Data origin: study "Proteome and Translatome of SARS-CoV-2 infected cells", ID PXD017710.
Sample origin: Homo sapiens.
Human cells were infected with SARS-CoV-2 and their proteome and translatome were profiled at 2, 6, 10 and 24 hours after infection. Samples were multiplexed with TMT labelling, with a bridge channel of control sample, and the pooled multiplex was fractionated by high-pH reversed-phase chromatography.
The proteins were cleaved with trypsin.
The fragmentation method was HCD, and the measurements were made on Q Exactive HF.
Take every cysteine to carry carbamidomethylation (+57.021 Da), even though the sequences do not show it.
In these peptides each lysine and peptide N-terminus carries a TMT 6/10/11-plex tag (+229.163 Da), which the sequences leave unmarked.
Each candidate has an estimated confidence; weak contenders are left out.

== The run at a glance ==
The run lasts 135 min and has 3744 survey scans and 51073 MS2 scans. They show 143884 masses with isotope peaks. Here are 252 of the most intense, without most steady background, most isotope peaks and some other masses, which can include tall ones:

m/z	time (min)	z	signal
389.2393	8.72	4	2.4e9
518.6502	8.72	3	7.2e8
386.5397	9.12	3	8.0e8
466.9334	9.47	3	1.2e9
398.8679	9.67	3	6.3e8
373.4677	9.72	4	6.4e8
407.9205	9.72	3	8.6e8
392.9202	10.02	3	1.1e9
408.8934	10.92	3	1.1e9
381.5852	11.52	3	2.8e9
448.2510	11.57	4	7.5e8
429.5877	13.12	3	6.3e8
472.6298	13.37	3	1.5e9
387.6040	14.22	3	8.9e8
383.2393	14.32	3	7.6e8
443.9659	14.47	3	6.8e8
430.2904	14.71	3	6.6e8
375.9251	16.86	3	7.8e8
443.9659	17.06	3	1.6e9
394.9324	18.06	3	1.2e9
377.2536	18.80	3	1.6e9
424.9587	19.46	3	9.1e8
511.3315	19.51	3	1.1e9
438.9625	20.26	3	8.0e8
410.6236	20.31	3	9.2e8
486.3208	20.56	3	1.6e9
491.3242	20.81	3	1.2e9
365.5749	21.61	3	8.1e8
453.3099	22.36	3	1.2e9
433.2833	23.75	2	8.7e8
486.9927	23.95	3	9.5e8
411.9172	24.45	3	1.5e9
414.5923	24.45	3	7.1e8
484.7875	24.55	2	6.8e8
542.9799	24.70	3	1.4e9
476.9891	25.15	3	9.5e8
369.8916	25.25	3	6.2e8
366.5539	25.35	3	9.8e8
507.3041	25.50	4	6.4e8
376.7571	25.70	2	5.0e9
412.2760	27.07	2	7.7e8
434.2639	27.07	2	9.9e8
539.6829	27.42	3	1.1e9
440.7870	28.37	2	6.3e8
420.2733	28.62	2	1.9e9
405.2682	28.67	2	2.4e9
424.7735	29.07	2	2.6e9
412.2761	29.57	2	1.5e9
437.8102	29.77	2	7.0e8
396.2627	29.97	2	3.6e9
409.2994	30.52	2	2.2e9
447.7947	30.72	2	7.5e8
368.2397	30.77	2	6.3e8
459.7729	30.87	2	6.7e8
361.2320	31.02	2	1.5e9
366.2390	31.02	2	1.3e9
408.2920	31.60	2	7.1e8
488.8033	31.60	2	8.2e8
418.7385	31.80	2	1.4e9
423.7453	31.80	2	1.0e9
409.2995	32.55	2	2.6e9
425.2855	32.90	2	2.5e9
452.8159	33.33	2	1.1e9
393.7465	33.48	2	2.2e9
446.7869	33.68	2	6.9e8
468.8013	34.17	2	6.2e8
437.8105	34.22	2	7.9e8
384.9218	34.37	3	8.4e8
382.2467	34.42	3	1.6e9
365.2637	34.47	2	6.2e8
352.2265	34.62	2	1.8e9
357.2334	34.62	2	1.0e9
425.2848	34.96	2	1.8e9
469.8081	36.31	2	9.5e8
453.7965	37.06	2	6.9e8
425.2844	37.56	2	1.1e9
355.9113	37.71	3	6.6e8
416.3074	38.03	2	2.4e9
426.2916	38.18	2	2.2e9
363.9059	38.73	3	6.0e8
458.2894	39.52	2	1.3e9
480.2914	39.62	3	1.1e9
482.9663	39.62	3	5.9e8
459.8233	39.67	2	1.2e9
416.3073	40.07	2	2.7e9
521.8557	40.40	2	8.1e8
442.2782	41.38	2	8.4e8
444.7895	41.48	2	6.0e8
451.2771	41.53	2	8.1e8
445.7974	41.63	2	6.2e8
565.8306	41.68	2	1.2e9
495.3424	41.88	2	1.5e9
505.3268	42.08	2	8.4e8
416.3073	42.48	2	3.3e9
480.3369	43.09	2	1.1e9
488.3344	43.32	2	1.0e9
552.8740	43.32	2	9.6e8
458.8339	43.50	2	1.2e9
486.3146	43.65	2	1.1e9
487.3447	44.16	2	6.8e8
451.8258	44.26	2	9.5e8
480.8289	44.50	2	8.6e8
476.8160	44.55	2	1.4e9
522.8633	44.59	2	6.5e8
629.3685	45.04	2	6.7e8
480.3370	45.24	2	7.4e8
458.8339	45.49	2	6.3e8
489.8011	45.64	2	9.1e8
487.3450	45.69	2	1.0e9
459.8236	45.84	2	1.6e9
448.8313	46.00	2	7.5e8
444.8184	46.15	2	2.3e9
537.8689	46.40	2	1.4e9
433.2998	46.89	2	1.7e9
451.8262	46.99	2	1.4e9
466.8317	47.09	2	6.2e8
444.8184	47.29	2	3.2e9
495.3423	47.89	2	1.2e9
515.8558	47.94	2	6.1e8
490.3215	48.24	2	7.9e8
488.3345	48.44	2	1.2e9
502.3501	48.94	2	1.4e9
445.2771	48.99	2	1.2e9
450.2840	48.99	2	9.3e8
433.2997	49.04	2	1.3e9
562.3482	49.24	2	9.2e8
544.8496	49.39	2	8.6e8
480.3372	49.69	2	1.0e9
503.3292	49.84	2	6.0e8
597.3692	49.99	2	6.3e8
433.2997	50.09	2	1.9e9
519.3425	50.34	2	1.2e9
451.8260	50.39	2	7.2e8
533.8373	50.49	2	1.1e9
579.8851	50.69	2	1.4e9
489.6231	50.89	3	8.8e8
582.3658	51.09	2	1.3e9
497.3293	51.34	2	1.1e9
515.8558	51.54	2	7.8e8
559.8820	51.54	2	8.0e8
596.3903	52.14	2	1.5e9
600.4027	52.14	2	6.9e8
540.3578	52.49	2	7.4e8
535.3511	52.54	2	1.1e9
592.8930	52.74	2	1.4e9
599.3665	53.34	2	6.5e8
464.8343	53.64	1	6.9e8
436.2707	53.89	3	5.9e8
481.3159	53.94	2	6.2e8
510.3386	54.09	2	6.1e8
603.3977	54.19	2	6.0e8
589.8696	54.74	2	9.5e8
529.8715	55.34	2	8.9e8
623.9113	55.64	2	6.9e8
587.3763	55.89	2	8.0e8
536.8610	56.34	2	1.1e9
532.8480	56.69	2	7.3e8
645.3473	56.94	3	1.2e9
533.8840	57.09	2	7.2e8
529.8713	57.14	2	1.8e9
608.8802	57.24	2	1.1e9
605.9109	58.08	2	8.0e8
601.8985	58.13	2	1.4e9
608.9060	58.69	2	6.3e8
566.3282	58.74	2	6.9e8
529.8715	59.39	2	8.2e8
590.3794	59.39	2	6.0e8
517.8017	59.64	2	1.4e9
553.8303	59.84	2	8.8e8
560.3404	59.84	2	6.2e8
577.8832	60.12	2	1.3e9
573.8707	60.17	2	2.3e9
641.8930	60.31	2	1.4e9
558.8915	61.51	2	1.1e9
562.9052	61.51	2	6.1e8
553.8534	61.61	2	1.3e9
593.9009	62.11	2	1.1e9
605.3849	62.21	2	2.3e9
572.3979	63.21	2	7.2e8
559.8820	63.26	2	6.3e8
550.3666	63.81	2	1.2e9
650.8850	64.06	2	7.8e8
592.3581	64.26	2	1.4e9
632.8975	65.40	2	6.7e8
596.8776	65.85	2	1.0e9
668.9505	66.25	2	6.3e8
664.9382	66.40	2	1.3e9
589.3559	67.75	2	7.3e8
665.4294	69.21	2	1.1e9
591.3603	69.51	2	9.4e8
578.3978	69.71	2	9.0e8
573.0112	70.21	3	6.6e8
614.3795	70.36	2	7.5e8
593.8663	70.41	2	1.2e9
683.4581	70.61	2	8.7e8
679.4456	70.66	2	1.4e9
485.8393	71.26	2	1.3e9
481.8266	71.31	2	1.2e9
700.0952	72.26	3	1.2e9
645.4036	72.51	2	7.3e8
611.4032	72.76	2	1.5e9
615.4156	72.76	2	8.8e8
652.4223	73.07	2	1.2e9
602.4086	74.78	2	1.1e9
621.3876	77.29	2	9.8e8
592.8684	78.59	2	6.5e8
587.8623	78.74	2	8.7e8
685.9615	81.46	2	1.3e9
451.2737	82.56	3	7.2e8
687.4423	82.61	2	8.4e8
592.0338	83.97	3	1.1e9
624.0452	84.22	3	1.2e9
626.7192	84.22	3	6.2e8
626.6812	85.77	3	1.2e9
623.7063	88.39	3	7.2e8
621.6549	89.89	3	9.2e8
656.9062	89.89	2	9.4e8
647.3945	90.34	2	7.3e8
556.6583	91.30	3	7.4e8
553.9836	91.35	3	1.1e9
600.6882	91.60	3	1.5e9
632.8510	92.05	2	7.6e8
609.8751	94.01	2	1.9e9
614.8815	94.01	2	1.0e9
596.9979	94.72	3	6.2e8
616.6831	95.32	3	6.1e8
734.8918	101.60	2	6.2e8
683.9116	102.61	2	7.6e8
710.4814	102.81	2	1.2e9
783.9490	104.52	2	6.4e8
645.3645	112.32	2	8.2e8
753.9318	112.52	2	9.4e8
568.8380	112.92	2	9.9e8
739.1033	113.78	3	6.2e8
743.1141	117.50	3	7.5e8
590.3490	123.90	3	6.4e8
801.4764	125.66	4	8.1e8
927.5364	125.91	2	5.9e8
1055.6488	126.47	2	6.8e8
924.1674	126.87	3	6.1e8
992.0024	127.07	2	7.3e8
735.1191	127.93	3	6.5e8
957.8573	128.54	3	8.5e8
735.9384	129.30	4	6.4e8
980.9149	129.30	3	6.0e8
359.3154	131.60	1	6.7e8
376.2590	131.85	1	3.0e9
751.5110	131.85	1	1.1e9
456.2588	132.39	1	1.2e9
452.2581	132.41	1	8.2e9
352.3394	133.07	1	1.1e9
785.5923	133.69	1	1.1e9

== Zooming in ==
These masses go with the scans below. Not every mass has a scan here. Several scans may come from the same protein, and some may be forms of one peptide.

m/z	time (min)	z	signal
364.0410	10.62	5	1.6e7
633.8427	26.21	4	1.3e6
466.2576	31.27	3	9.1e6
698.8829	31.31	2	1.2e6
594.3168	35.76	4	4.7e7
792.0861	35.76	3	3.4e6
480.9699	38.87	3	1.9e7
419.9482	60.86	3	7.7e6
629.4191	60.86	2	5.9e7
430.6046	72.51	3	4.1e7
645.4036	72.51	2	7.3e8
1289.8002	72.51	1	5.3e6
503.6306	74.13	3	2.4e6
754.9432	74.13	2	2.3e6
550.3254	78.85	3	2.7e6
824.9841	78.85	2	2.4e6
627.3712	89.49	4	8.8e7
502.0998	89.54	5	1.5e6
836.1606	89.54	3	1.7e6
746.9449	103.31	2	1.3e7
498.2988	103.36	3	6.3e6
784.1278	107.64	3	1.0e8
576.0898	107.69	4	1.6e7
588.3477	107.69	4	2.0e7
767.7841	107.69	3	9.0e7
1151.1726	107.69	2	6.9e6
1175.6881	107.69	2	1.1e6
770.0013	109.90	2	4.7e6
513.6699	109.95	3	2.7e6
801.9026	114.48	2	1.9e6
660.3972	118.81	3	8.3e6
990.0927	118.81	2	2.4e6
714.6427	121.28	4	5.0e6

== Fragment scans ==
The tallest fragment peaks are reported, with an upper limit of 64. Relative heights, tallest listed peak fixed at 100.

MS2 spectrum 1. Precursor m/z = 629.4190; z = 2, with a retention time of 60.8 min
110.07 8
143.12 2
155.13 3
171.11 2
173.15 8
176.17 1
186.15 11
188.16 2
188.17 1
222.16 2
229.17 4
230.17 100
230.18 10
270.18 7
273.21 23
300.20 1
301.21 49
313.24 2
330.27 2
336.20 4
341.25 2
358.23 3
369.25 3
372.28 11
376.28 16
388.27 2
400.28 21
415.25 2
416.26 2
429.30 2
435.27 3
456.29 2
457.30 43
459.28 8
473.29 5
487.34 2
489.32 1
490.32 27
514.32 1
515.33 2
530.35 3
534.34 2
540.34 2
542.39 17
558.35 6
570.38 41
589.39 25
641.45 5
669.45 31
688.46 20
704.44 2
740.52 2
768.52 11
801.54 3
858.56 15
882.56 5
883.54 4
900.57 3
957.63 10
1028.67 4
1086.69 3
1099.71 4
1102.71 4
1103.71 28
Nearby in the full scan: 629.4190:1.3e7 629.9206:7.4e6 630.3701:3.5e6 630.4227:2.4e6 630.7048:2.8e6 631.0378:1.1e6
Best candidate: AVGIVVNK (99%)
Source protein: Large ribosomal subunit protein eL21 (RPL21, P46778)
Explained peaks: 230.17 [cleaved tag]; 301.21 [b1]; 457.30 [b3]; 570.38 [b4]; 669.45 [b5]; 490.32 [y2]; 589.39 [y3]; 273.21 [a1]; 400.28 [b2]; 688.46 [y4]; 542.39 [a4]; 376.28 [y1]; 858.56 [y6]; 768.52 [b6]; 372.28 [a2]; 957.63 [y7]; 270.18 [int(VGI)]; 641.45 [a5]; 473.29 [y2-NH3]; 882.56 [b7]; 369.25 [int(VGIV)]; 801.54 [y5]; 171.11 [int(GI)]; 143.12 [int(GI-CO)]; 429.30 [a3]; 740.52 [a6]

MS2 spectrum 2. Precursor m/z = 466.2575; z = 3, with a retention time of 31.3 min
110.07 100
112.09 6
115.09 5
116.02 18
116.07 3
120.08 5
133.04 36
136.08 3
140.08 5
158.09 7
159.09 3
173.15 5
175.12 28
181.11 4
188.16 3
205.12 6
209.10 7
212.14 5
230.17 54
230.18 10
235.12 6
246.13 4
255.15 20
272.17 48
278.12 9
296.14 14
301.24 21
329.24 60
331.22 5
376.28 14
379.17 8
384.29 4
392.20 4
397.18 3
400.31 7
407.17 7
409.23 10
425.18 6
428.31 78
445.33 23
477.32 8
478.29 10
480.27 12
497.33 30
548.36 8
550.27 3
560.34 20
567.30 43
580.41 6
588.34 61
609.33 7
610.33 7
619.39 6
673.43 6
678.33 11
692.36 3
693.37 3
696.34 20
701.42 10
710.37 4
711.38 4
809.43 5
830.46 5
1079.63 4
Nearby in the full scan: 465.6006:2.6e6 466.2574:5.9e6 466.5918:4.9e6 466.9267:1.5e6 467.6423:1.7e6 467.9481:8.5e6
Best candidate: VVCLESAHPR (99%)
Source protein: LEM domain-containing protein 2 (LEMD2, Q8NC56)
Explained peaks: 110.07 [Imm-H]; 428.31 [b2]; 588.34 [b3]; 329.24 [b1]; 230.17 [cleaved tag]; 272.17 [y2]; 567.30 [y5]; 133.04 [Imm-C(cam)]; 175.12 [y1]; 301.24 [a1]; 696.34 [y6]; 255.15 [y2-NH3]; 560.34 [a3]; 296.14 [int(SAH)]; 480.27 [y4]; 678.33 [y6-H2O]; 701.42 [b4]; 409.23 [y3]; 278.12 [int(SAH-H2O)]; 209.10 [int(AH)]; 400.31 [a2]; 158.09 [y1-NH3]; 235.12 [int(HP)]; 425.18 [int(ESAH)]; 205.12 [y3²⁺]; 673.43 [a4]; 112.09 [Imm-R-NH3]; 809.43 [y7]; 830.46 [b5]; 392.20 [y3-NH3]; 181.11 [int(AH-CO)]; 550.27 [y5-NH3]

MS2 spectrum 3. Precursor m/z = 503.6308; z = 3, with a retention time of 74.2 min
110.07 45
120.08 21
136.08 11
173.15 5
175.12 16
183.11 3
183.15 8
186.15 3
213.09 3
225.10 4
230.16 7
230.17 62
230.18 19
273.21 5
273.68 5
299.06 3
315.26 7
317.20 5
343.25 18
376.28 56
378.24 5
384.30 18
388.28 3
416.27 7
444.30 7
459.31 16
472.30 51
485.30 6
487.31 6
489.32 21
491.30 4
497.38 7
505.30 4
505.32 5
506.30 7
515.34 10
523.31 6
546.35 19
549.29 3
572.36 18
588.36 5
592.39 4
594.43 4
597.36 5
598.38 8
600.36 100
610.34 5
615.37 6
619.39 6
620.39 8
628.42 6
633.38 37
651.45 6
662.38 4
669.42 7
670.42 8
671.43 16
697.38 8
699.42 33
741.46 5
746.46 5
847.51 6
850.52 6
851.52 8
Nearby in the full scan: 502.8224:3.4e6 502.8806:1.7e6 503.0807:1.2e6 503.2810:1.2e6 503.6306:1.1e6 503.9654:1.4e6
Best candidate: LEQVLSSM(+15.99)K (99%)
Source protein: Isocitrate dehydrogenase [NAD] subunit beta, mitochondrial (IDH3B, O43837)
Explained peaks: 600.36 [b3]; 230.17 [cleaved tag]; 376.28 [y1]; 472.30 [b2]; 633.38 [y4-CH4SO]; 699.42 [b4]; 546.35 [y3-CH4SO]; 343.25 [b1]; 572.36 [a3]; 459.31 [y2-CH4SO]; 671.43 [a4]; 697.38 [y4]; 315.26 [a1]; 444.30 [a2]; 523.31 [y2]; 610.34 [y3]; 746.46 [y5-CH4SO]; 505.30 [y2-H2O]

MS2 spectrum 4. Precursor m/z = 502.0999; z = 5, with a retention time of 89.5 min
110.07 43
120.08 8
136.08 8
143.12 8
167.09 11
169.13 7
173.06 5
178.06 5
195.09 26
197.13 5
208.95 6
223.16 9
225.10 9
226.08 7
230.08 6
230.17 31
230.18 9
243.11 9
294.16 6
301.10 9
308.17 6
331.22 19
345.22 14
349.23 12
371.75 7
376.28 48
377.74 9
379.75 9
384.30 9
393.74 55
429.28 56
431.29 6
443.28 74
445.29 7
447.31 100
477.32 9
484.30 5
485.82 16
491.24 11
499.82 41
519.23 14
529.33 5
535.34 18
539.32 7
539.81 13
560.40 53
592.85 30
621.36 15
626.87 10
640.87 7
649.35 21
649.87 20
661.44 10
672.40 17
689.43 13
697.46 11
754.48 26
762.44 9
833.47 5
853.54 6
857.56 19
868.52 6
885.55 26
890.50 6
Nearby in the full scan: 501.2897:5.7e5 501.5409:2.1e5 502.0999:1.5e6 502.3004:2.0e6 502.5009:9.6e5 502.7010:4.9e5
Best candidate: RFGVPVIADGGIQNVGHIAK (99%)
Source protein: Inosine-5'-monophosphate dehydrogenase 2 (IMPDH2, P12268)
Explained peaks: 447.31 [y2]; 443.28 [b6²⁺]; 393.74 [b5²⁺]; 560.40 [y3]; 376.28 [y1]; 110.07 [Imm-H]; 499.82 [b7²⁺]; 230.17 [cleaved tag]; 592.85 [b9²⁺]; 885.55 [b6]; 754.48 [y5]; 195.09 [int(GH)]; 649.87 [b11²⁺]; 857.56 [a6]; 535.34 [b8²⁺]; 672.40 [b4-NH3]; 621.36 [b10²⁺]; 345.22 [b4²⁺]; 689.43 [b4]; 539.81 [y8-NH3²⁺]; 349.23 [y4²⁺]; 167.09 [int(GH-CO)]; 697.46 [y4]; 661.44 [a4]; 377.74 [y5²⁺]; 243.11 [int(QN)]; 120.08 [Imm-F]; 169.13 [int(VP-CO)]; 640.87 [b11-H2O²⁺]; 868.52 [b6-NH3]; 230.08 [int(DGG)]; 294.16 [int(VGH)]; 308.17 [int(GHI)]; 853.54 [y6]; 484.30 [y7²⁺]; 173.06 [int(DG)]; 197.13 [int(VP)]

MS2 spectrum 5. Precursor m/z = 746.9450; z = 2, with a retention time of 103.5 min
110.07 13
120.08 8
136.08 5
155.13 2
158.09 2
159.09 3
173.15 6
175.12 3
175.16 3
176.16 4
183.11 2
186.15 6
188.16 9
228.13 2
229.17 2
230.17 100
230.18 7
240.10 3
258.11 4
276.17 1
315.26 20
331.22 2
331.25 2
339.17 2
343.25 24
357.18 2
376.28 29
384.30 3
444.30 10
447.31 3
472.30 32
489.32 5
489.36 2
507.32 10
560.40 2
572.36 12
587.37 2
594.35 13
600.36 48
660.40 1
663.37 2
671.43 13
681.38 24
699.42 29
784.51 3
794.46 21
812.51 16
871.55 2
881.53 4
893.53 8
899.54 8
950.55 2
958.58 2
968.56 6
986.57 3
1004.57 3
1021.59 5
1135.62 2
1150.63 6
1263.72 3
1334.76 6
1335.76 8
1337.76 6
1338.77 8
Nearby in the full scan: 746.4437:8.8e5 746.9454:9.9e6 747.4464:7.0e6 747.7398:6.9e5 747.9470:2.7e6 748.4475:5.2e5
Compared with scan 3, the neutral mass is about 16.00 Da lighter. The peaks in common include scan 3's b1, b2, b3, b4 and y1. Shifted by that mass: scan 3's y2 to 507.32, y3 to 594.35, y4 to 681.38.
Best candidate: LEQVLSSMK (99%)
Source protein: Isocitrate dehydrogenase [NAD] subunit beta, mitochondrial (IDH3B, O43837)
Explained peaks: 230.17 [cleaved tag]; 600.36 [b3]; 472.30 [b2]; 699.42 [b4]; 376.28 [y1]; 681.38 [y4]; 343.25 [b1]; 794.46 [y5]; 315.26 [a1]; 812.51 [b5]; 594.35 [y3]; 671.43 [a4]; 572.36 [a3]; 444.30 [a2]; 507.32 [y2]; 899.54 [b6]; 893.53 [y6]; 968.56 [b7-H2O]; 1150.63 [y8]; 1021.59 [y7]; 881.53 [b6-H2O]; 258.11 [int(EQ)]; 240.10 [int(EQ-H2O)]; 1004.57 [y7-NH3]; 986.57 [b7]; 784.51 [a5]; 357.18 [int(EQV)]; 228.13 [int(QV)]; 339.17 [int(EQV-H2O)]; 958.58 [a7]; 663.37 [y4-H2O]; 871.55 [a6]

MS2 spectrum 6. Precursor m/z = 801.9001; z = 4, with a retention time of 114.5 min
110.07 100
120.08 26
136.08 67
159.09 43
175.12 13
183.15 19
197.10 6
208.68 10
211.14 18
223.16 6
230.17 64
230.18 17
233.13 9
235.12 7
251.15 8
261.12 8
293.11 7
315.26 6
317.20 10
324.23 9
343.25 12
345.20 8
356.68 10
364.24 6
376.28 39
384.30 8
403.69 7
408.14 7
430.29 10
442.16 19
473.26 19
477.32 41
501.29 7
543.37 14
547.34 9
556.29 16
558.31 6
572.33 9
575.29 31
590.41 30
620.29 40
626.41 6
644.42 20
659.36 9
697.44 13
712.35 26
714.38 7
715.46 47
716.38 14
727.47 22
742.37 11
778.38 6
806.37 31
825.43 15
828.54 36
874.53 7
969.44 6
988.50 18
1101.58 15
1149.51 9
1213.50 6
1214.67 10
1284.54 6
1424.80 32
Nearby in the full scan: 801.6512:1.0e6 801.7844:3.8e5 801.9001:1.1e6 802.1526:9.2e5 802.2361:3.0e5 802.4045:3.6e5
Best candidate: DQM(+15.99)WYEDALASSHPIILYLHGNAGTR isolated at M+1 (99%)
Source protein: Lysophosphatidylserine lipase ABHD12 (ABHD12, Q8N2K0)
Explained peaks: 110.07 [Imm-H]; 136.08 [Imm-Y]; 230.17 [cleaved tag]; 159.09 [Imm-W]; 620.29 [b3]; 1424.80 [y13]; 806.37 [b4]; 575.29 [y6]; 712.35 [y7]; 473.26 [b2]; 183.15 [int(PI-CO)]; 211.14 [int(PI)]; 988.50 [y9]; 556.29 [b3-CH4SO]; 825.43 [y8]; 1101.58 [y10]; 175.12 [y1]; 742.37 [b4-CH4SO]; 1214.67 [y11]; 356.68 [y7²⁺]; 317.20 [a1]; 324.23 [int(PII)]; 1149.51 [b7-CH4SO]; 345.20 [b1]; 251.15 [int(LH)]; 235.12 [int(HP)]; 293.11 [int(YE)]; 408.14 [int(YED)]; 223.16 [int(LH-CO)]; 1284.54 [b8]; 1213.50 [b7]; 778.38 [a4]; 969.44 [b5]

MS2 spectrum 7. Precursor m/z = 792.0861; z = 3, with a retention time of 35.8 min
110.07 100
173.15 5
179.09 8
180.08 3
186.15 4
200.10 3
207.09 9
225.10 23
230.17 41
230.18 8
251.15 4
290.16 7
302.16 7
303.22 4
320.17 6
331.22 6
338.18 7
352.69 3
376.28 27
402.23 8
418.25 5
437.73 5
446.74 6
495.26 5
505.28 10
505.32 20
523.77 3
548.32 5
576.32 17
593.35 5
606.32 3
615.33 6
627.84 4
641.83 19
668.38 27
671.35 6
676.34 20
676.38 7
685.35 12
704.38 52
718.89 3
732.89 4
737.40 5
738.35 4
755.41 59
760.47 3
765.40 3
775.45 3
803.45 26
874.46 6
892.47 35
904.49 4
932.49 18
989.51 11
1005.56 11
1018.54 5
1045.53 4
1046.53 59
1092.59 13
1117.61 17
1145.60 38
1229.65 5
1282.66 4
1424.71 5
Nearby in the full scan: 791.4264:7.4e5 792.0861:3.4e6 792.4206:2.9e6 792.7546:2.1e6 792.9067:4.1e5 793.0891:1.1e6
Best candidate: TSSAQVEGGVHSLHSYEK (99%)
Source protein: Inosine-5'-monophosphate dehydrogenase 2 (IMPDH2, P12268)
Explained peaks: 110.07 [Imm-H]; 755.41 [y4]; 1046.53 [b9]; 704.38 [b5]; 230.17 [cleaved tag]; 1145.60 [b10]; 892.47 [y5]; 376.28 [y1]; 668.38 [y3]; 803.45 [b6]; 225.10 [int(HS)]; 676.34 [b12-H2O²⁺]; 505.32 [y2]; 641.83 [b11²⁺]; 932.49 [b7]; 1117.61 [a10]; 576.32 [b4]; 1092.59 [y7]; 685.35 [b12²⁺]; 1005.56 [y6]; 989.51 [b8]; 505.28 [b3]; 207.09 [int(HS-H2O)]; 676.38 [a5]; 338.18 [int(HSL)]; 331.22 [b1]; 615.33 [y8²⁺]; 446.74 [y5²⁺]; 874.46 [y5-H2O]; 320.17 [int(HSL-H2O)]; 418.25 [b2]; 737.40 [y4-H2O]; 1229.65 [y8]; 1018.54 [a9]; 437.73 [y5-H2O²⁺]; 548.32 [a4]; 1282.66 [b11]; 904.49 [a7]; 251.15 [int(LH)]; 303.22 [a1]; 732.89 [b13-H2O²⁺]; 775.45 [a6]; 606.32 [y8-H2O²⁺]; 200.10 [int(AQ)]

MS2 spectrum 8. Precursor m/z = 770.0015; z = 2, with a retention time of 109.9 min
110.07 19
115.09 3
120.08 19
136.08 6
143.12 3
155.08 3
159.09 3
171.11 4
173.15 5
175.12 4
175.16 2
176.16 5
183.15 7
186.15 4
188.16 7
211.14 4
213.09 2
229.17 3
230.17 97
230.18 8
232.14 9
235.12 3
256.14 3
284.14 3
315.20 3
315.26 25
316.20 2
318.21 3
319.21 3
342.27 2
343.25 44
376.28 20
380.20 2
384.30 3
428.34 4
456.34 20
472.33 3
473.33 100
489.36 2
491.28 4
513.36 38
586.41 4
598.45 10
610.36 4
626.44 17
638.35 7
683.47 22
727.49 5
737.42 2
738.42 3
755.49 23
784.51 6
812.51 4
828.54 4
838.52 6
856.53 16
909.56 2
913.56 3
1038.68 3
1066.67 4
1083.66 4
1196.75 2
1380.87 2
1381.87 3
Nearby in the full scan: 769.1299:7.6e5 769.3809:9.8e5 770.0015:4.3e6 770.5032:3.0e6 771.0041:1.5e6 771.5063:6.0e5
Best candidate: LLGIETPLPK (99%)
Source protein: Intercellular adhesion molecule 1 (ICAM1, P05362)
Explained peaks: 473.33 [y2]; 230.17 [cleaved tag]; 343.25 [b1]; 513.36 [b3]; 315.26 [a1]; 755.49 [b5]; 683.47 [y4]; 456.34 [b2]; 376.28 [y1]; 626.44 [b4]; 856.53 [b6]; 598.45 [a4]; 183.15 [int(PL-CO)]; 784.51 [y5]; 838.52 [b6-H2O]; 727.49 [a5]; 211.14 [int(PL)]; 828.54 [a6]; 1066.67 [b8]; 428.34 [a2]; 586.41 [y3]; 1083.66 [y8]; 171.11 [int(LG)]; 1038.68 [a8]; 913.56 [y6]; 143.12 [int(LG-CO)]; 1196.75 [y9]

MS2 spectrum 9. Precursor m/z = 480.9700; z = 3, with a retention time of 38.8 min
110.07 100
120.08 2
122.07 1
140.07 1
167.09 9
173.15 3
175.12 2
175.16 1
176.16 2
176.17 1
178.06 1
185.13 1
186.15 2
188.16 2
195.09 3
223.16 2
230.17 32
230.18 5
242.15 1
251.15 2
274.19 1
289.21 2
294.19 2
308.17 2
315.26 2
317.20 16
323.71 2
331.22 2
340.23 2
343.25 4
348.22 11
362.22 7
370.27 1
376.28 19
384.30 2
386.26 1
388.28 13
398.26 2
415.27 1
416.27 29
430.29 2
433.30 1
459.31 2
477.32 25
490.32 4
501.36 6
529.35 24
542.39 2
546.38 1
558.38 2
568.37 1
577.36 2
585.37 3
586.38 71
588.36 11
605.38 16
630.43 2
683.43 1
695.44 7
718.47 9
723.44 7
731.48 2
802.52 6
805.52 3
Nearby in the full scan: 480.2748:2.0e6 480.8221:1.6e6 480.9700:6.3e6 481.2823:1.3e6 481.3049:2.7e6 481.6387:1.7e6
Best candidate: SVIGHLQTK (99%)
Source protein: Isocitrate dehydrogenase [NAD] subunit beta, mitochondrial (IDH3B, O43837)
Explained peaks: 110.07 [Imm-H]; 586.38 [b4]; 230.17 [cleaved tag]; 416.27 [b2]; 477.32 [y2]; 529.35 [b3]; 376.28 [y1]; 605.38 [y3]; 317.20 [b1]; 388.28 [a2]; 588.36 [y3-NH3]; 718.47 [y4]; 167.09 [int(GH-CO)]; 695.44 [a5]; 362.22 [b5²⁺]; 723.44 [b5]; 501.36 [a3]; 195.09 [int(GH)]; 223.16 [int(HL-CO)]; 251.15 [int(HL)]; 294.19 [y3-H2O²⁺]; 289.21 [a1]; 398.26 [b2-H2O]; 558.38 [a4]; 459.31 [y2-H2O]; 308.17 [int(IGH)]; 242.15 [int(LQ)]; 568.37 [b4-H2O]

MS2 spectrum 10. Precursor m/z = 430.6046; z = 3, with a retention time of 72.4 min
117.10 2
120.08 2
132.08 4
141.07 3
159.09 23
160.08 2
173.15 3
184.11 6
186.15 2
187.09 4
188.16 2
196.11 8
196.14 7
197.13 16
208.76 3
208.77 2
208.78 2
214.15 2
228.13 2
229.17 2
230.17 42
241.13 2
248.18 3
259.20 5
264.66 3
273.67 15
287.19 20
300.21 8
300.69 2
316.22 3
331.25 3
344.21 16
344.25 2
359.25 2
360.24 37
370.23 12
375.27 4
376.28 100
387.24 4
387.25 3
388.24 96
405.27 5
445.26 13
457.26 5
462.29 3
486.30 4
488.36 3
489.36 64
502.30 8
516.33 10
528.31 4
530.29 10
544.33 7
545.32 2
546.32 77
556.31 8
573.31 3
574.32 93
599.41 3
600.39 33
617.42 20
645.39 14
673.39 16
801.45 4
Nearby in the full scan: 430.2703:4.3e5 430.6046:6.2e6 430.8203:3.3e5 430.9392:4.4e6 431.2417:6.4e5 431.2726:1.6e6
Best candidate: GTWVQLK (99%)
Source protein: Large ribosomal subunit protein eL21 (RPL21, P46778)
Explained peaks: 376.28 [y1]; 388.24 [b2]; 574.32 [b3]; 546.32 [a3]; 489.36 [y2]; 230.17 [cleaved tag]; 360.24 [a2]; 600.39 [y3-NH3]; 159.09 [Imm-W]; 617.42 [y3]; 287.19 [b1]; 673.39 [b4]; 645.39 [a4]; 370.23 [b2-H2O]; 556.31 [b3-H2O]; 259.20 [a1]; 801.45 [b5]; 599.41 [y3-H2O]; 359.25 [y1-NH3]; 228.13 [int(VQ)]

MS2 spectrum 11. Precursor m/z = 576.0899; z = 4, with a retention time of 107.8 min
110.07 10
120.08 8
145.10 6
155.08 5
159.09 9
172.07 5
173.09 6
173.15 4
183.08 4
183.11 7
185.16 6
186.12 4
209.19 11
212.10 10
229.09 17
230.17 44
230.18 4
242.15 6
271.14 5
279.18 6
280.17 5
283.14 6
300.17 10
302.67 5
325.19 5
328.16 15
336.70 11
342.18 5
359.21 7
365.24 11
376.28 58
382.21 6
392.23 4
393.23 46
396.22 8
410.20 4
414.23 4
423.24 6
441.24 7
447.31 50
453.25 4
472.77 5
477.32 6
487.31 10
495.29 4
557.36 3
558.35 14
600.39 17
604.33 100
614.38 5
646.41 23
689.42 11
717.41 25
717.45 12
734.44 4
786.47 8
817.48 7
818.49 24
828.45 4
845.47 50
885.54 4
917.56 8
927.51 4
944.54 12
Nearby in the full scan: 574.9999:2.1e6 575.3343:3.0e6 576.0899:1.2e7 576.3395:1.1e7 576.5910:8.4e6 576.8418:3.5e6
Best candidate: YPNLQVIGGNVVTAAQAK (99%)
Source protein: Inosine-5'-monophosphate dehydrogenase 2 (IMPDH2, P12268)
Explained peaks: 604.33 [b3]; 376.28 [y1]; 447.31 [y2]; 845.47 [b5]; 393.23 [b1]; 230.17 [cleaved tag]; 717.41 [b4]; 818.49 [y6]; 646.41 [y4]; 229.09 [int(GGN)]; 328.16 [int(GGNV)]; 558.35 [y3-NH3]; 717.45 [y5]; 944.54 [b6]; 689.42 [a4]; 365.24 [a1]; 212.10 [int(PN)]; 917.56 [y7]; 817.48 [a5]; 242.15 [int(LQ)]; 173.09 [int(TA)]; 145.10 [int(TA-CO)]; 325.19 [int(PNL)]; 155.08 [int(TA-H2O)]; 172.07 [int(GN)]; 271.14 [int(GNV)]; 342.18 [int(IGGN)]; 927.51 [b6-NH3]; 828.45 [b5-NH3]; 414.23 [int(NVVT)]; 453.25 [int(PNLQ)]; 557.36 [y3-H2O]

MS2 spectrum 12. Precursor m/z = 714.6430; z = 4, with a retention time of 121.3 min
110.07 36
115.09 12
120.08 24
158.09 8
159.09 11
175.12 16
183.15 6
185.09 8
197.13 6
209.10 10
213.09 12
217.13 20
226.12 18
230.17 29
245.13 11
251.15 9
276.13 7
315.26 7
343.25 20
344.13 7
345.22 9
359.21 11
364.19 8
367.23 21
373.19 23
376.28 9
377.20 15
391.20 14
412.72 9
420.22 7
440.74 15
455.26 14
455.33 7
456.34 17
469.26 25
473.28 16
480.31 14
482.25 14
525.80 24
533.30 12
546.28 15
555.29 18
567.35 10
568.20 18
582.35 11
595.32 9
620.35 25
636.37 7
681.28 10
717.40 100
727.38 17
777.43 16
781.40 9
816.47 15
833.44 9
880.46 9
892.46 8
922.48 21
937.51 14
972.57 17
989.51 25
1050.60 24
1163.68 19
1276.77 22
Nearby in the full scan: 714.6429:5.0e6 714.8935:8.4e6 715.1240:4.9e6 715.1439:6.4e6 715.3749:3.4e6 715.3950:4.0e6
Best candidate: HISCPLLILHAEDDPVVPFQLGR (99%)
Source protein: Lysophosphatidylserine lipase ABHD12 (ABHD12, Q8N2K0)
Explained peaks: 717.40 [y6]; 110.07 [Imm-H]; 230.17 [cleaved tag]; 469.26 [b6²⁺]; 620.35 [y5]; 120.08 [Imm-F]; 1050.60 [b7]; 525.80 [b7²⁺]; 373.19 [int(PFQ)]; 1276.77 [b9]; 367.23 [b1]; 922.48 [b14²⁺]; 217.13 [int(PF-CO)]; 1163.68 [b8]; 727.38 [b4]; 175.12 [y1]; 473.28 [y4]; 816.47 [y7]; 480.31 [b2]; 937.51 [b6]; 213.09 [int(DP)]; 245.13 [int(PF)]; 359.21 [y6²⁺]; 582.35 [b8²⁺]; 567.35 [b3]; 209.10 [int(HA)]; 781.40 [y14-H2O²⁺]; 251.15 [int(LH)]; 412.72 [b5²⁺]; 345.22 [y3]; 158.09 [y1-NH3]; 364.19 [b4²⁺]; 185.09 [int(DP-CO)]; 276.13 [int(FQ)]; 197.13 [int(PV)]
Looks chimeric with: GHNGWVTQIATTPQFPDMILSASR [z=4] - 420.22 [y4]; 533.30 [y5]; 595.32 [b4]; 777.43 [y7]; 880.46 [b6]; 892.46 [y8]; 989.51 [y9]

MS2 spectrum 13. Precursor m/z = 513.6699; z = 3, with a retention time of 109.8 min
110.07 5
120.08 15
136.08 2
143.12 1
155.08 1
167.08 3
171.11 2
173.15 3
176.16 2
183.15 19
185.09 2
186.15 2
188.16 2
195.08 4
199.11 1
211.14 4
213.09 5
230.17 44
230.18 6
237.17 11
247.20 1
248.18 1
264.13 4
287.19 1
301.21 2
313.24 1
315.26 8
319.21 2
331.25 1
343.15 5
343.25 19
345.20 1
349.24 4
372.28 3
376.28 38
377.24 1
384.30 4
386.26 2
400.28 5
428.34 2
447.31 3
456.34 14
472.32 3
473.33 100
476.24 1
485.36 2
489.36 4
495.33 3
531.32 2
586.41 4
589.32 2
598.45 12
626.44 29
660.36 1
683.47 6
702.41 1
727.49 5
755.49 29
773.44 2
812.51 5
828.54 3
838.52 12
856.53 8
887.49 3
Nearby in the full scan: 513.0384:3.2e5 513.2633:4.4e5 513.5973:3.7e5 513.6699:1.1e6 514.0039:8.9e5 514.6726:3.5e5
The same neutral mass as scan 8, in a different charge state and at about the same time. The peaks in common include scan 8's b2, b4, b5, b6, y1, y2, y3 and y4.
Best candidate: LLGIETPLPK (99%)
Source protein: Intercellular adhesion molecule 1 (ICAM1, P05362)
Explained peaks: 473.33 [y2]; 230.17 [cleaved tag]; 376.28 [y1]; 626.44 [b4]; 755.49 [b5]; 343.25 [b1]; 183.15 [int(PL-CO)]; 456.34 [b2]; 598.45 [a4]; 838.52 [b6-H2O]; 237.17 [y2²⁺]; 315.26 [a1]; 856.53 [b6]; 683.47 [y4]; 727.49 [a5]; 211.14 [int(PL)]; 586.41 [y3]; 828.54 [a6]; 428.34 [a2]; 485.36 [a3]; 171.11 [int(LG)]; 199.11 [int(TP)]; 143.12 [int(LG-CO)]

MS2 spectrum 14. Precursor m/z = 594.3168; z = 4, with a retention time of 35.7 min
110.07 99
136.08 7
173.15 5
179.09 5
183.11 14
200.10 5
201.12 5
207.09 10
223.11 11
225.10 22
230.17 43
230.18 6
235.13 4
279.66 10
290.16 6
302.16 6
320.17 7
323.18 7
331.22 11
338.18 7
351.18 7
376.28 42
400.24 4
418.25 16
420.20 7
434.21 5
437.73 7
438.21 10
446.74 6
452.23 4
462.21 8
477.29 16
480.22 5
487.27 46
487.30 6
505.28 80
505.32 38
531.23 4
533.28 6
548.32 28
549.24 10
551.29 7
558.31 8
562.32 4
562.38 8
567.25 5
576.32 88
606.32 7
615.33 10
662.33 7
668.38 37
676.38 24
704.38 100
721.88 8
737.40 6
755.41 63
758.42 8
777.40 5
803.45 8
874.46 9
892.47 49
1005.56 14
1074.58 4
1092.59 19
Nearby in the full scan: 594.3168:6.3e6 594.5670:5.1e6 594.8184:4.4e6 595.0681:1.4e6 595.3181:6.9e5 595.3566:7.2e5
The same neutral mass as scan 7, at another charge and at about the same time. Shared peaks include scan 7's y2, y3, y4, y5, y5²⁺, y6, y7 and y8²⁺.
Best candidate: TSSAQVEGGVHSLHSYEK (99%)
Source protein: Inosine-5'-monophosphate dehydrogenase 2 (IMPDH2, P12268)
Explained peaks: 704.38 [b5]; 110.07 [Imm-H]; 576.32 [b4]; 505.28 [b3]; 755.41 [y4]; 892.47 [y5]; 487.27 [b3-H2O]; 230.17 [cleaved tag]; 376.28 [y1]; 505.32 [y2]; 668.38 [y3]; 548.32 [a4]; 676.38 [a5]; 225.10 [int(HS)]; 1092.59 [y7]; 418.25 [b2]; 477.29 [a3]; 1005.56 [y6]; 183.11 [int(SL-H2O)]; 331.22 [b1]; 615.33 [y8²⁺]; 207.09 [int(HS-H2O)]; 874.46 [y5-H2O]; 721.88 [y11²⁺]; 803.45 [b6]; 558.31 [b4-H2O]; 351.18 [int(GGVH)]; 320.17 [int(HSL-H2O)]; 437.73 [y5-H2O²⁺]; 136.08 [Imm-Y]; 338.18 [int(HSL)]; 606.32 [y8-H2O²⁺]; 737.40 [y4-H2O]; 446.74 [y5²⁺]; 487.30 [y2-H2O]; 777.40 [y12-H2O²⁺]; 201.12 [int(SL)]; 200.10 [int(AQ)]; 1074.58 [y7-H2O]; 400.24 [b2-H2O]

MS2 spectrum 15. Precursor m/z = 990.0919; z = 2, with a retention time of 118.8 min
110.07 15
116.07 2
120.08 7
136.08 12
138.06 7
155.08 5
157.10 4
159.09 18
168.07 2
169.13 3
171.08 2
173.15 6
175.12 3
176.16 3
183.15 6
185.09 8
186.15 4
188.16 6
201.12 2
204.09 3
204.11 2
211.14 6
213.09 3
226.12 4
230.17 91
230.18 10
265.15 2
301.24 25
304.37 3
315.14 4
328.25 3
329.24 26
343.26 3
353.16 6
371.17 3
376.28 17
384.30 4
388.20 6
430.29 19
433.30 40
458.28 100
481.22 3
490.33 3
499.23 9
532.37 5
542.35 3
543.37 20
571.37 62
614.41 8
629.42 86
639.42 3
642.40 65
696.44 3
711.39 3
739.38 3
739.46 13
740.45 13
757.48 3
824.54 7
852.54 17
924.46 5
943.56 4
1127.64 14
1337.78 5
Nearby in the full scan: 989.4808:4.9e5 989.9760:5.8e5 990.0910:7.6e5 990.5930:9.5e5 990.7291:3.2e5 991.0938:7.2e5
Best candidate: VELAPLPSWQPVGK (99%)
Source protein: Intercellular adhesion molecule 1 (ICAM1, P05362)
Explained peaks: 458.28 [b2]; 230.17 [cleaved tag]; 629.42 [y4]; 642.40 [b4]; 571.37 [b3]; 433.30 [y2]; 329.24 [b1]; 301.24 [a1]; 543.37 [a3]; 430.29 [a2]; 159.09 [Imm-W]; 376.28 [y1]; 852.54 [b6]; 1127.64 [y8]; 739.46 [b5]; 740.45 [y5-NH3]; 499.23 [int(PSWQ)]; 185.09 [int(PS)]; 614.41 [a4]; 824.54 [a6]; 353.16 [int(PSW-H2O)]; 183.15 [int(PL-CO)]; 211.14 [int(PL)]; 532.37 [y3]; 1337.78 [y10]; 943.56 [y6]; 315.14 [int(WQ)]; 157.10 [int(VG)]; 226.12 [int(QP)]; 757.48 [y5]; 371.17 [int(PSW)]

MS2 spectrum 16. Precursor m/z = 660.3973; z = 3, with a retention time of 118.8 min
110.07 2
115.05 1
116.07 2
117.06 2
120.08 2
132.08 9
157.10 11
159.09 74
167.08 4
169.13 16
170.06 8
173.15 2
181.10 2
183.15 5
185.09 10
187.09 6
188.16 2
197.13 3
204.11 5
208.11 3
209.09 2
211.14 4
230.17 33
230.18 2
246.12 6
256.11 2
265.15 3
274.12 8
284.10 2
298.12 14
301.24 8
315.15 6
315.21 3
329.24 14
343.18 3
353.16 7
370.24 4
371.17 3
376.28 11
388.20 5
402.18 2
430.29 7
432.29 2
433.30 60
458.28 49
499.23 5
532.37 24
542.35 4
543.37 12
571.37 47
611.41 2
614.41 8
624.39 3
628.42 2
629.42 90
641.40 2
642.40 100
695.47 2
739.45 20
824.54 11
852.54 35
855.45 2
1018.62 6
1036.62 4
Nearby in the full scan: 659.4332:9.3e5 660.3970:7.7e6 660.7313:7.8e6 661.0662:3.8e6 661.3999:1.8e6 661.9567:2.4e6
Same neutral mass as scan 15, at another charge and at about the same time. Shared peaks include that scan's b3, b4, b5, b6, y1, y2, y3 and y4.
Best candidate: VELAPLPSWQPVGK (99%)
Source protein: Intercellular adhesion molecule 1 (ICAM1, P05362)
Explained peaks: 642.40 [b4]; 629.42 [y4]; 159.09 [Imm-W]; 433.30 [y2]; 458.28 [b2]; 571.37 [b3]; 852.54 [b6]; 230.17 [cleaved tag]; 532.37 [y3]; 739.45 [b5]; 169.13 [int(PV-CO)]; 329.24 [b1]; 543.37 [a3]; 824.54 [a6]; 376.28 [y1]; 157.10 [int(VG)]; 185.09 [int(PS)]; 274.12 [int(SW)]; 301.24 [a1]; 614.41 [a4]; 430.29 [a2]; 353.16 [int(PSW-H2O)]; 246.12 [int(SW-CO)]; 315.15 [int(WQ)]; 1018.62 [b8-H2O]; 499.23 [int(PSWQ)]; 183.15 [int(PL-CO)]; 167.08 [int(PS-H2O)]; 1036.62 [b8]; 211.14 [int(PL)]; 624.39 [b4-H2O]; 315.21 [y4²⁺]; 197.13 [int(PV)]; 371.17 [int(PSW)]; 402.18 [int(SWQ)]; 611.41 [y4-H2O]; 256.11 [int(SW-H2O)]

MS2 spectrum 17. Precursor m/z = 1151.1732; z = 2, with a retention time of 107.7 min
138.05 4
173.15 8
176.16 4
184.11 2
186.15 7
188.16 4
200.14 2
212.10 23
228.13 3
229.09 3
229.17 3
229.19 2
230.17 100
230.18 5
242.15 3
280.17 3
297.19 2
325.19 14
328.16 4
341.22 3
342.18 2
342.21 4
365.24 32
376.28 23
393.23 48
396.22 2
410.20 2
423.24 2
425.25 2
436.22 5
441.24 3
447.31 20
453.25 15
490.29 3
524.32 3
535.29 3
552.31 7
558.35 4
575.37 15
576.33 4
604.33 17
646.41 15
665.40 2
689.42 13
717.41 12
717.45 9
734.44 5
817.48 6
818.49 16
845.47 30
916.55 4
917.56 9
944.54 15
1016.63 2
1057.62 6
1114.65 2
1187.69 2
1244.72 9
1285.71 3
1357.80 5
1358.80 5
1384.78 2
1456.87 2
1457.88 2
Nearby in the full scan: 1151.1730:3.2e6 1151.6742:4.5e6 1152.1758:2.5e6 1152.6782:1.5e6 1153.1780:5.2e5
Same neutral mass as scan 11, in a different charge state and at about the same time. Recurring here: scan 11's b5, b6, y1, y2, y4, y5, y6 and y7.
Best candidate: YPNLQVIGGNVVTAAQAK (99%)
Source protein: Inosine-5'-monophosphate dehydrogenase 2 (IMPDH2, P12268)
Explained peaks: 230.17 [cleaved tag]; 393.23 [b1]; 365.24 [a1]; 845.47 [b5]; 212.10 [int(PN)]; 376.28 [y1]; 447.31 [y2]; 604.33 [b3]; 818.49 [y6]; 646.41 [y4]; 453.25 [int(PNLQ)]; 944.54 [b6]; 575.37 [y3]; 325.19 [int(PNL)]; 689.42 [a4]; 717.41 [b4]; 917.56 [y7]; 1244.72 [y11]; 717.45 [y5]; 552.31 [int(PNLQV)]; 817.48 [a5]; 1057.62 [b7]; 1358.80 [y12 13C]; 1357.80 [y12]; 576.33 [a3]; 328.16 [int(GGNV)]; 558.35 [y3-NH3]; 916.55 [a6]; 1285.71 [b10]; 242.15 [int(LQ)]; 341.22 [int(LQV)]; 228.13 [int(NL)]; 490.29 [b2]; 229.09 [int(GGN)]; 1187.69 [y10]; 200.14 [int(NL-CO)]; 1114.65 [b8]; 1016.63 [y8]; 665.40 [int(PNLQVI)]; 184.11 [int(PN-CO)]; 1384.78 [b11]; 1457.88 [y13 13C]; 342.18 [int(IGGN)]; 1456.87 [y13]

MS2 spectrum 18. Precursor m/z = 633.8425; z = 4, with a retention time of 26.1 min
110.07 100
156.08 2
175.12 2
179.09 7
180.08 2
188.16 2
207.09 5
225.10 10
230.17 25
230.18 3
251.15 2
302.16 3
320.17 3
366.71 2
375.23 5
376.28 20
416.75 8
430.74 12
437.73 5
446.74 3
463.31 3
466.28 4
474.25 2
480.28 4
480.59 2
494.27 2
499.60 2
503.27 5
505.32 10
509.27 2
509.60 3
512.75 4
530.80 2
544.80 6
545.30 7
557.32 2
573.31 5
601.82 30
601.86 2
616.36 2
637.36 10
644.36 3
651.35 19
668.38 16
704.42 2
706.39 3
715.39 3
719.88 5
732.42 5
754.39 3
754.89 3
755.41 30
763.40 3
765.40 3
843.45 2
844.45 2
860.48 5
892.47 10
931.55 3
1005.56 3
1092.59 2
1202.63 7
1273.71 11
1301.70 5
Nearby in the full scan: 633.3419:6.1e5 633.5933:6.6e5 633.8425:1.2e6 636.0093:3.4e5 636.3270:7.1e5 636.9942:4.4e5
Best candidate: RTSSAQVEGGVHSLHSYEK isolated at M+2 (99%)
Source protein: Inosine-5'-monophosphate dehydrogenase 2 (IMPDH2, P12268)
Explained peaks: 110.07 [Imm-H]; 755.41 [y4]; 601.82 [b10²⁺]; 230.17 [cleaved tag]; 376.28 [y1]; 651.35 [b11²⁺]; 668.38 [y3]; 430.74 [b6²⁺]; 1273.71 [a11]; 225.10 [int(HS)]; 505.32 [y2]; 892.47 [y5]; 1202.63 [b10]; 545.30 [b8²⁺ 13C]; 544.80 [b8²⁺]; 207.09 [int(HS-H2O)]; 732.42 [b5]; 1301.70 [b11]; 860.48 [b6]; 719.88 [b12²⁺]; 573.31 [b9²⁺]; 437.73 [y5-H2O²⁺]; 480.28 [b7²⁺]; 644.36 [b4-NH3]; 754.89 [b13-H2O²⁺ 13C]; 715.39 [b5-NH3]; 446.74 [y5²⁺]; 763.40 [b13²⁺]; 754.39 [b13-H2O²⁺]; 509.60 [b13³⁺ 13C]; 1005.56 [y6]; 1092.59 [y7]; 251.15 [int(LH)]; 509.27 [b13³⁺]; 844.45 [b6-NH3 13C]; 843.45 [b6-NH3]; 366.71 [b5²⁺]; 557.32 [b3-NH3]; 704.42 [a5]

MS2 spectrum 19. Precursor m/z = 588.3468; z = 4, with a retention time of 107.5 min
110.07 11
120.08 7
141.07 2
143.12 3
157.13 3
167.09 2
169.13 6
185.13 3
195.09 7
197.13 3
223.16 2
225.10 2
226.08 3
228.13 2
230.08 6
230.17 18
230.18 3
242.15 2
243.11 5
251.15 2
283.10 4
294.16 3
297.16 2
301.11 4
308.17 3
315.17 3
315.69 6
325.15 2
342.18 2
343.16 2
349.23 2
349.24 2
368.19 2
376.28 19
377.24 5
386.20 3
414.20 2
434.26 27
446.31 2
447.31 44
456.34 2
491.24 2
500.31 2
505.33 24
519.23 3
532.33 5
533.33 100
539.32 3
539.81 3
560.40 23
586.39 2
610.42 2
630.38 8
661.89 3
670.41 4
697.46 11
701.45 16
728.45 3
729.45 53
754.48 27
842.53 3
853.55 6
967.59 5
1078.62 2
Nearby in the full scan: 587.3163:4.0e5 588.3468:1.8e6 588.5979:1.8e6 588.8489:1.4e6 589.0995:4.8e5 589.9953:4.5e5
Against scan 4, the neutral mass is about 156.11 Da lighter. The peaks in common include that scan's y1, y2, y3, y4, y4²⁺, y5 and y6. Shifted by that mass: that scan's b4 to 533.33 (b3 here), b6 to 729.45 (b5 here).
Best candidate: FGVPVIADGGIQNVGHIAK (99%)
Source protein: Inosine-5'-monophosphate dehydrogenase 2 (IMPDH2, P12268)
Explained peaks: 533.33 [b3]; 729.45 [b5]; 447.31 [y2]; 754.48 [y5]; 434.26 [b2]; 505.33 [a3]; 560.40 [y3]; 376.28 [y1]; 230.17 [cleaved tag]; 701.45 [a5]; 110.07 [Imm-H]; 697.46 [y4]; 630.38 [b4]; 195.09 [int(GH)]; 120.08 [Imm-F]; 169.13 [int(VP-CO)]; 230.08 [int(DGG)]; 853.55 [y6]; 243.11 [int(QN)]; 967.59 [y7]; 377.24 [b1]; 301.11 [int(ADGG)]; 842.53 [b6]; 185.13 [int(IA)]; 308.17 [int(GHI)]; 197.13 [int(VP)]; 157.13 [int(IA-CO)]; 539.81 [y8-NH3²⁺]; 294.16 [int(VGH)]; 661.89 [y11²⁺]; 349.24 [a1]; 223.16 [int(HI-CO)]; 242.15 [int(IQ)]; 167.09 [int(GH-CO)]; 343.16 [int(DGGI)]; 349.23 [y4²⁺]; 228.13 [int(GGI)]; 342.18 [int(QNV)]; 1078.62 [y8-NH3]; 251.15 [int(HI)]

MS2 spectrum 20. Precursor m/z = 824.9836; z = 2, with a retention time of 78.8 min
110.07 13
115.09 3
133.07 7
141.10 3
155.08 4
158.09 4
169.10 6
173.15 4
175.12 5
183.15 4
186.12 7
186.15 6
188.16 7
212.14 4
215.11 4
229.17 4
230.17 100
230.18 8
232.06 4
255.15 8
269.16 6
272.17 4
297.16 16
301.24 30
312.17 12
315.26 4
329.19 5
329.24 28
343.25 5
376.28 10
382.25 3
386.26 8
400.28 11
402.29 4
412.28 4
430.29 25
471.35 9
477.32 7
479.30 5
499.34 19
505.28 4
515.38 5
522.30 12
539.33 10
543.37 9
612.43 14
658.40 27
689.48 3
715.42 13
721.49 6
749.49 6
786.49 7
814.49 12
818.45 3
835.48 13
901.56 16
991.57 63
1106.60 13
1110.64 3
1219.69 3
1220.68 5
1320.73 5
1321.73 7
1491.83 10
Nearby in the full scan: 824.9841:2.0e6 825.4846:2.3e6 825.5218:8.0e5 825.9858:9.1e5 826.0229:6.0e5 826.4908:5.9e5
Best candidate: VTLN(+0.98)GVPAQPLGPR (99%)
Source protein: Intercellular adhesion molecule 1 (ICAM1, P05362)
Explained peaks: 230.17 [cleaved tag]; 991.57 [y10]; 301.24 [a1]; 329.24 [b1]; 658.40 [b4]; 430.29 [b2]; 297.16 [int(PAQ)]; 715.42 [b5]; 835.48 [y8]; 1106.60 [y11]; 312.17 [y3-NH3]; 522.30 [y5-NH3]; 814.49 [b6]; 539.33 [y5]; 543.37 [b3]; 255.15 [y2-NH3]; 1321.73 [y13 13C]; 786.49 [a6]; 169.10 [int(PA)]; 175.12 [y1]; 1320.73 [y13]; 329.19 [y3]; 515.38 [a3]; 1220.68 [y12 13C]; 155.08 [int(GP)]; 412.28 [b2-H2O]; 272.17 [y2]; 158.09 [y1-NH3]; 402.29 [a2]; 818.45 [y8-NH3]; 1110.64 [b9]; 141.10 [int(PA-CO)]; 1219.69 [y12]

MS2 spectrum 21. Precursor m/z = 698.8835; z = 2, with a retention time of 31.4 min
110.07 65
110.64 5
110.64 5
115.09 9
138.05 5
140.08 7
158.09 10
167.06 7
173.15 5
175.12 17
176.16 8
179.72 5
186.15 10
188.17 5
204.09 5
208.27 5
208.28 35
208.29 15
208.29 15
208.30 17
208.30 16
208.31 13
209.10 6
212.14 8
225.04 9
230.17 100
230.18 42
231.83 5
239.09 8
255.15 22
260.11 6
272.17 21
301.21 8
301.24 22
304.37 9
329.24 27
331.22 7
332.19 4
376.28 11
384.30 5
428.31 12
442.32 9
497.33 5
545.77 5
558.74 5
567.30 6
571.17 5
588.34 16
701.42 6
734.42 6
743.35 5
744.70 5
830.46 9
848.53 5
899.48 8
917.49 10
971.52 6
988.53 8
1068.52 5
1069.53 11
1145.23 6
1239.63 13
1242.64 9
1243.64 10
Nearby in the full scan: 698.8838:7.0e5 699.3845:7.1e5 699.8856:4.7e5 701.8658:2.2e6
Same neutral mass as scan 2, at another charge and at about the same time. Recurring here: that scan's b1, b2, b3, b4, b5, y1, y2 and y5.
Best candidate: VVCLESAHPR (99%)
Source protein: LEM domain-containing protein 2 (LEMD2, Q8NC56)
Explained peaks: 230.17 [cleaved tag]; 110.07 [Imm-H]; 329.24 [b1]; 301.24 [a1]; 255.15 [y2-NH3]; 272.17 [y2]; 175.12 [y1]; 588.34 [b3]; 428.31 [b2]; 158.09 [y1-NH3]; 917.49 [b6]; 830.46 [b5]; 899.48 [b6-H2O]; 988.53 [b7]; 567.30 [y5]; 701.42 [b4]; 1068.52 [y9]

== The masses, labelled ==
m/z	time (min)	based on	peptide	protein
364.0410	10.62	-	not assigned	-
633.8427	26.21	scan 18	RTSSAQVEGGVHSLHSYEK isolated at M+2	IMPDH2
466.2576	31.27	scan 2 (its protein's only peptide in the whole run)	VVCLESAHPR	LEMD2 (rests on one peptide)
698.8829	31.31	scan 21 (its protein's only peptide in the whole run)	VVCLESAHPR	LEMD2 (rests on one peptide)
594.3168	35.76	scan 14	TSSAQVEGGVHSLHSYEK	IMPDH2
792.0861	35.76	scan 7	TSSAQVEGGVHSLHSYEK	IMPDH2
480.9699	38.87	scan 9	SVIGHLQTK	IDH3B
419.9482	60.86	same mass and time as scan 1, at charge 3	AVGIVVNK	RPL21
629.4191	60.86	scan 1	AVGIVVNK	RPL21
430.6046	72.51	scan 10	GTWVQLK	RPL21
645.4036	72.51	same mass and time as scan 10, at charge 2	GTWVQLK	RPL21
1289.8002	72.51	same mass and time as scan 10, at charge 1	GTWVQLK	RPL21
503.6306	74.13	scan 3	LEQVLSSM(+15.99)K	IDH3B
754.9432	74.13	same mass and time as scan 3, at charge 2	LEQVLSSM(+15.99)K	IDH3B
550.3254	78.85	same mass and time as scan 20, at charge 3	VTLN(+0.98)GVPAQPLGPR	ICAM1
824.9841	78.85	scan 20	VTLN(+0.98)GVPAQPLGPR	ICAM1
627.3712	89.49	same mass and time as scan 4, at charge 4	RFGVPVIADGGIQNVGHIAK	IMPDH2
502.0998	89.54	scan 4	RFGVPVIADGGIQNVGHIAK	IMPDH2
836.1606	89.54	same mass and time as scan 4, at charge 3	RFGVPVIADGGIQNVGHIAK	IMPDH2
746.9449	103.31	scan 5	LEQVLSSMK	IDH3B
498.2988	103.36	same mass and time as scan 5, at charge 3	LEQVLSSMK	IDH3B
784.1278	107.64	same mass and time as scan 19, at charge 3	FGVPVIADGGIQNVGHIAK	IMPDH2
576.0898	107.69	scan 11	YPNLQVIGGNVVTAAQAK	IMPDH2
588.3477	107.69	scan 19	FGVPVIADGGIQNVGHIAK	IMPDH2
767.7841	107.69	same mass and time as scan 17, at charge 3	YPNLQVIGGNVVTAAQAK	IMPDH2
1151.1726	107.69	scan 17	YPNLQVIGGNVVTAAQAK	IMPDH2
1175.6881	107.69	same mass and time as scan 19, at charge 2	FGVPVIADGGIQNVGHIAK	IMPDH2
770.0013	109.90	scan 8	LLGIETPLPK	ICAM1
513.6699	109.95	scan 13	LLGIETPLPK	ICAM1
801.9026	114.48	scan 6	DQM(+15.99)WYEDALASSHPIILYLHGNAGTR isolated at M+1	ABHD12
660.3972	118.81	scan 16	VELAPLPSWQPVGK	ICAM1
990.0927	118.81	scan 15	VELAPLPSWQPVGK	ICAM1
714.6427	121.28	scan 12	HISCPLLILHAEDDPVVPFQLGR	ABHD12

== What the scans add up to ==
- Scans 1 and 10: 2 peptides of Large ribosomal subunit protein eL21 (RPL21, P46778). These scans cover residues 71-78 and 123-129 of its 160 residues.
- Scans 3, 5 and 9: 2 peptides of Isocitrate dehydrogenase [NAD] subunit beta, mitochondrial (IDH3B, O43837). These scans cover residues 97-105 and 375-383 of its 385 residues.
- Scans 4, 7, 11, 14, 17, 18 and 19: 5 peptides of Inosine-5'-monophosphate dehydrogenase 2 (IMPDH2, P12268). These scans cover residues 294-311, 356-375 and 493-511 of its 514 residues.
- Scans 6 and 12: 2 peptides of Lysophosphatidylserine lipase ABHD12 (ABHD12, Q8N2K0). These scans cover residues 156-181 and 320-342 of its 398 residues.
- Scans 8, 13, 15, 16 and 20: 3 peptides of Intercellular adhesion molecule 1 (ICAM1, P05362). These scans cover residues 57-66, 116-129 and 340-353 of its 532 residues.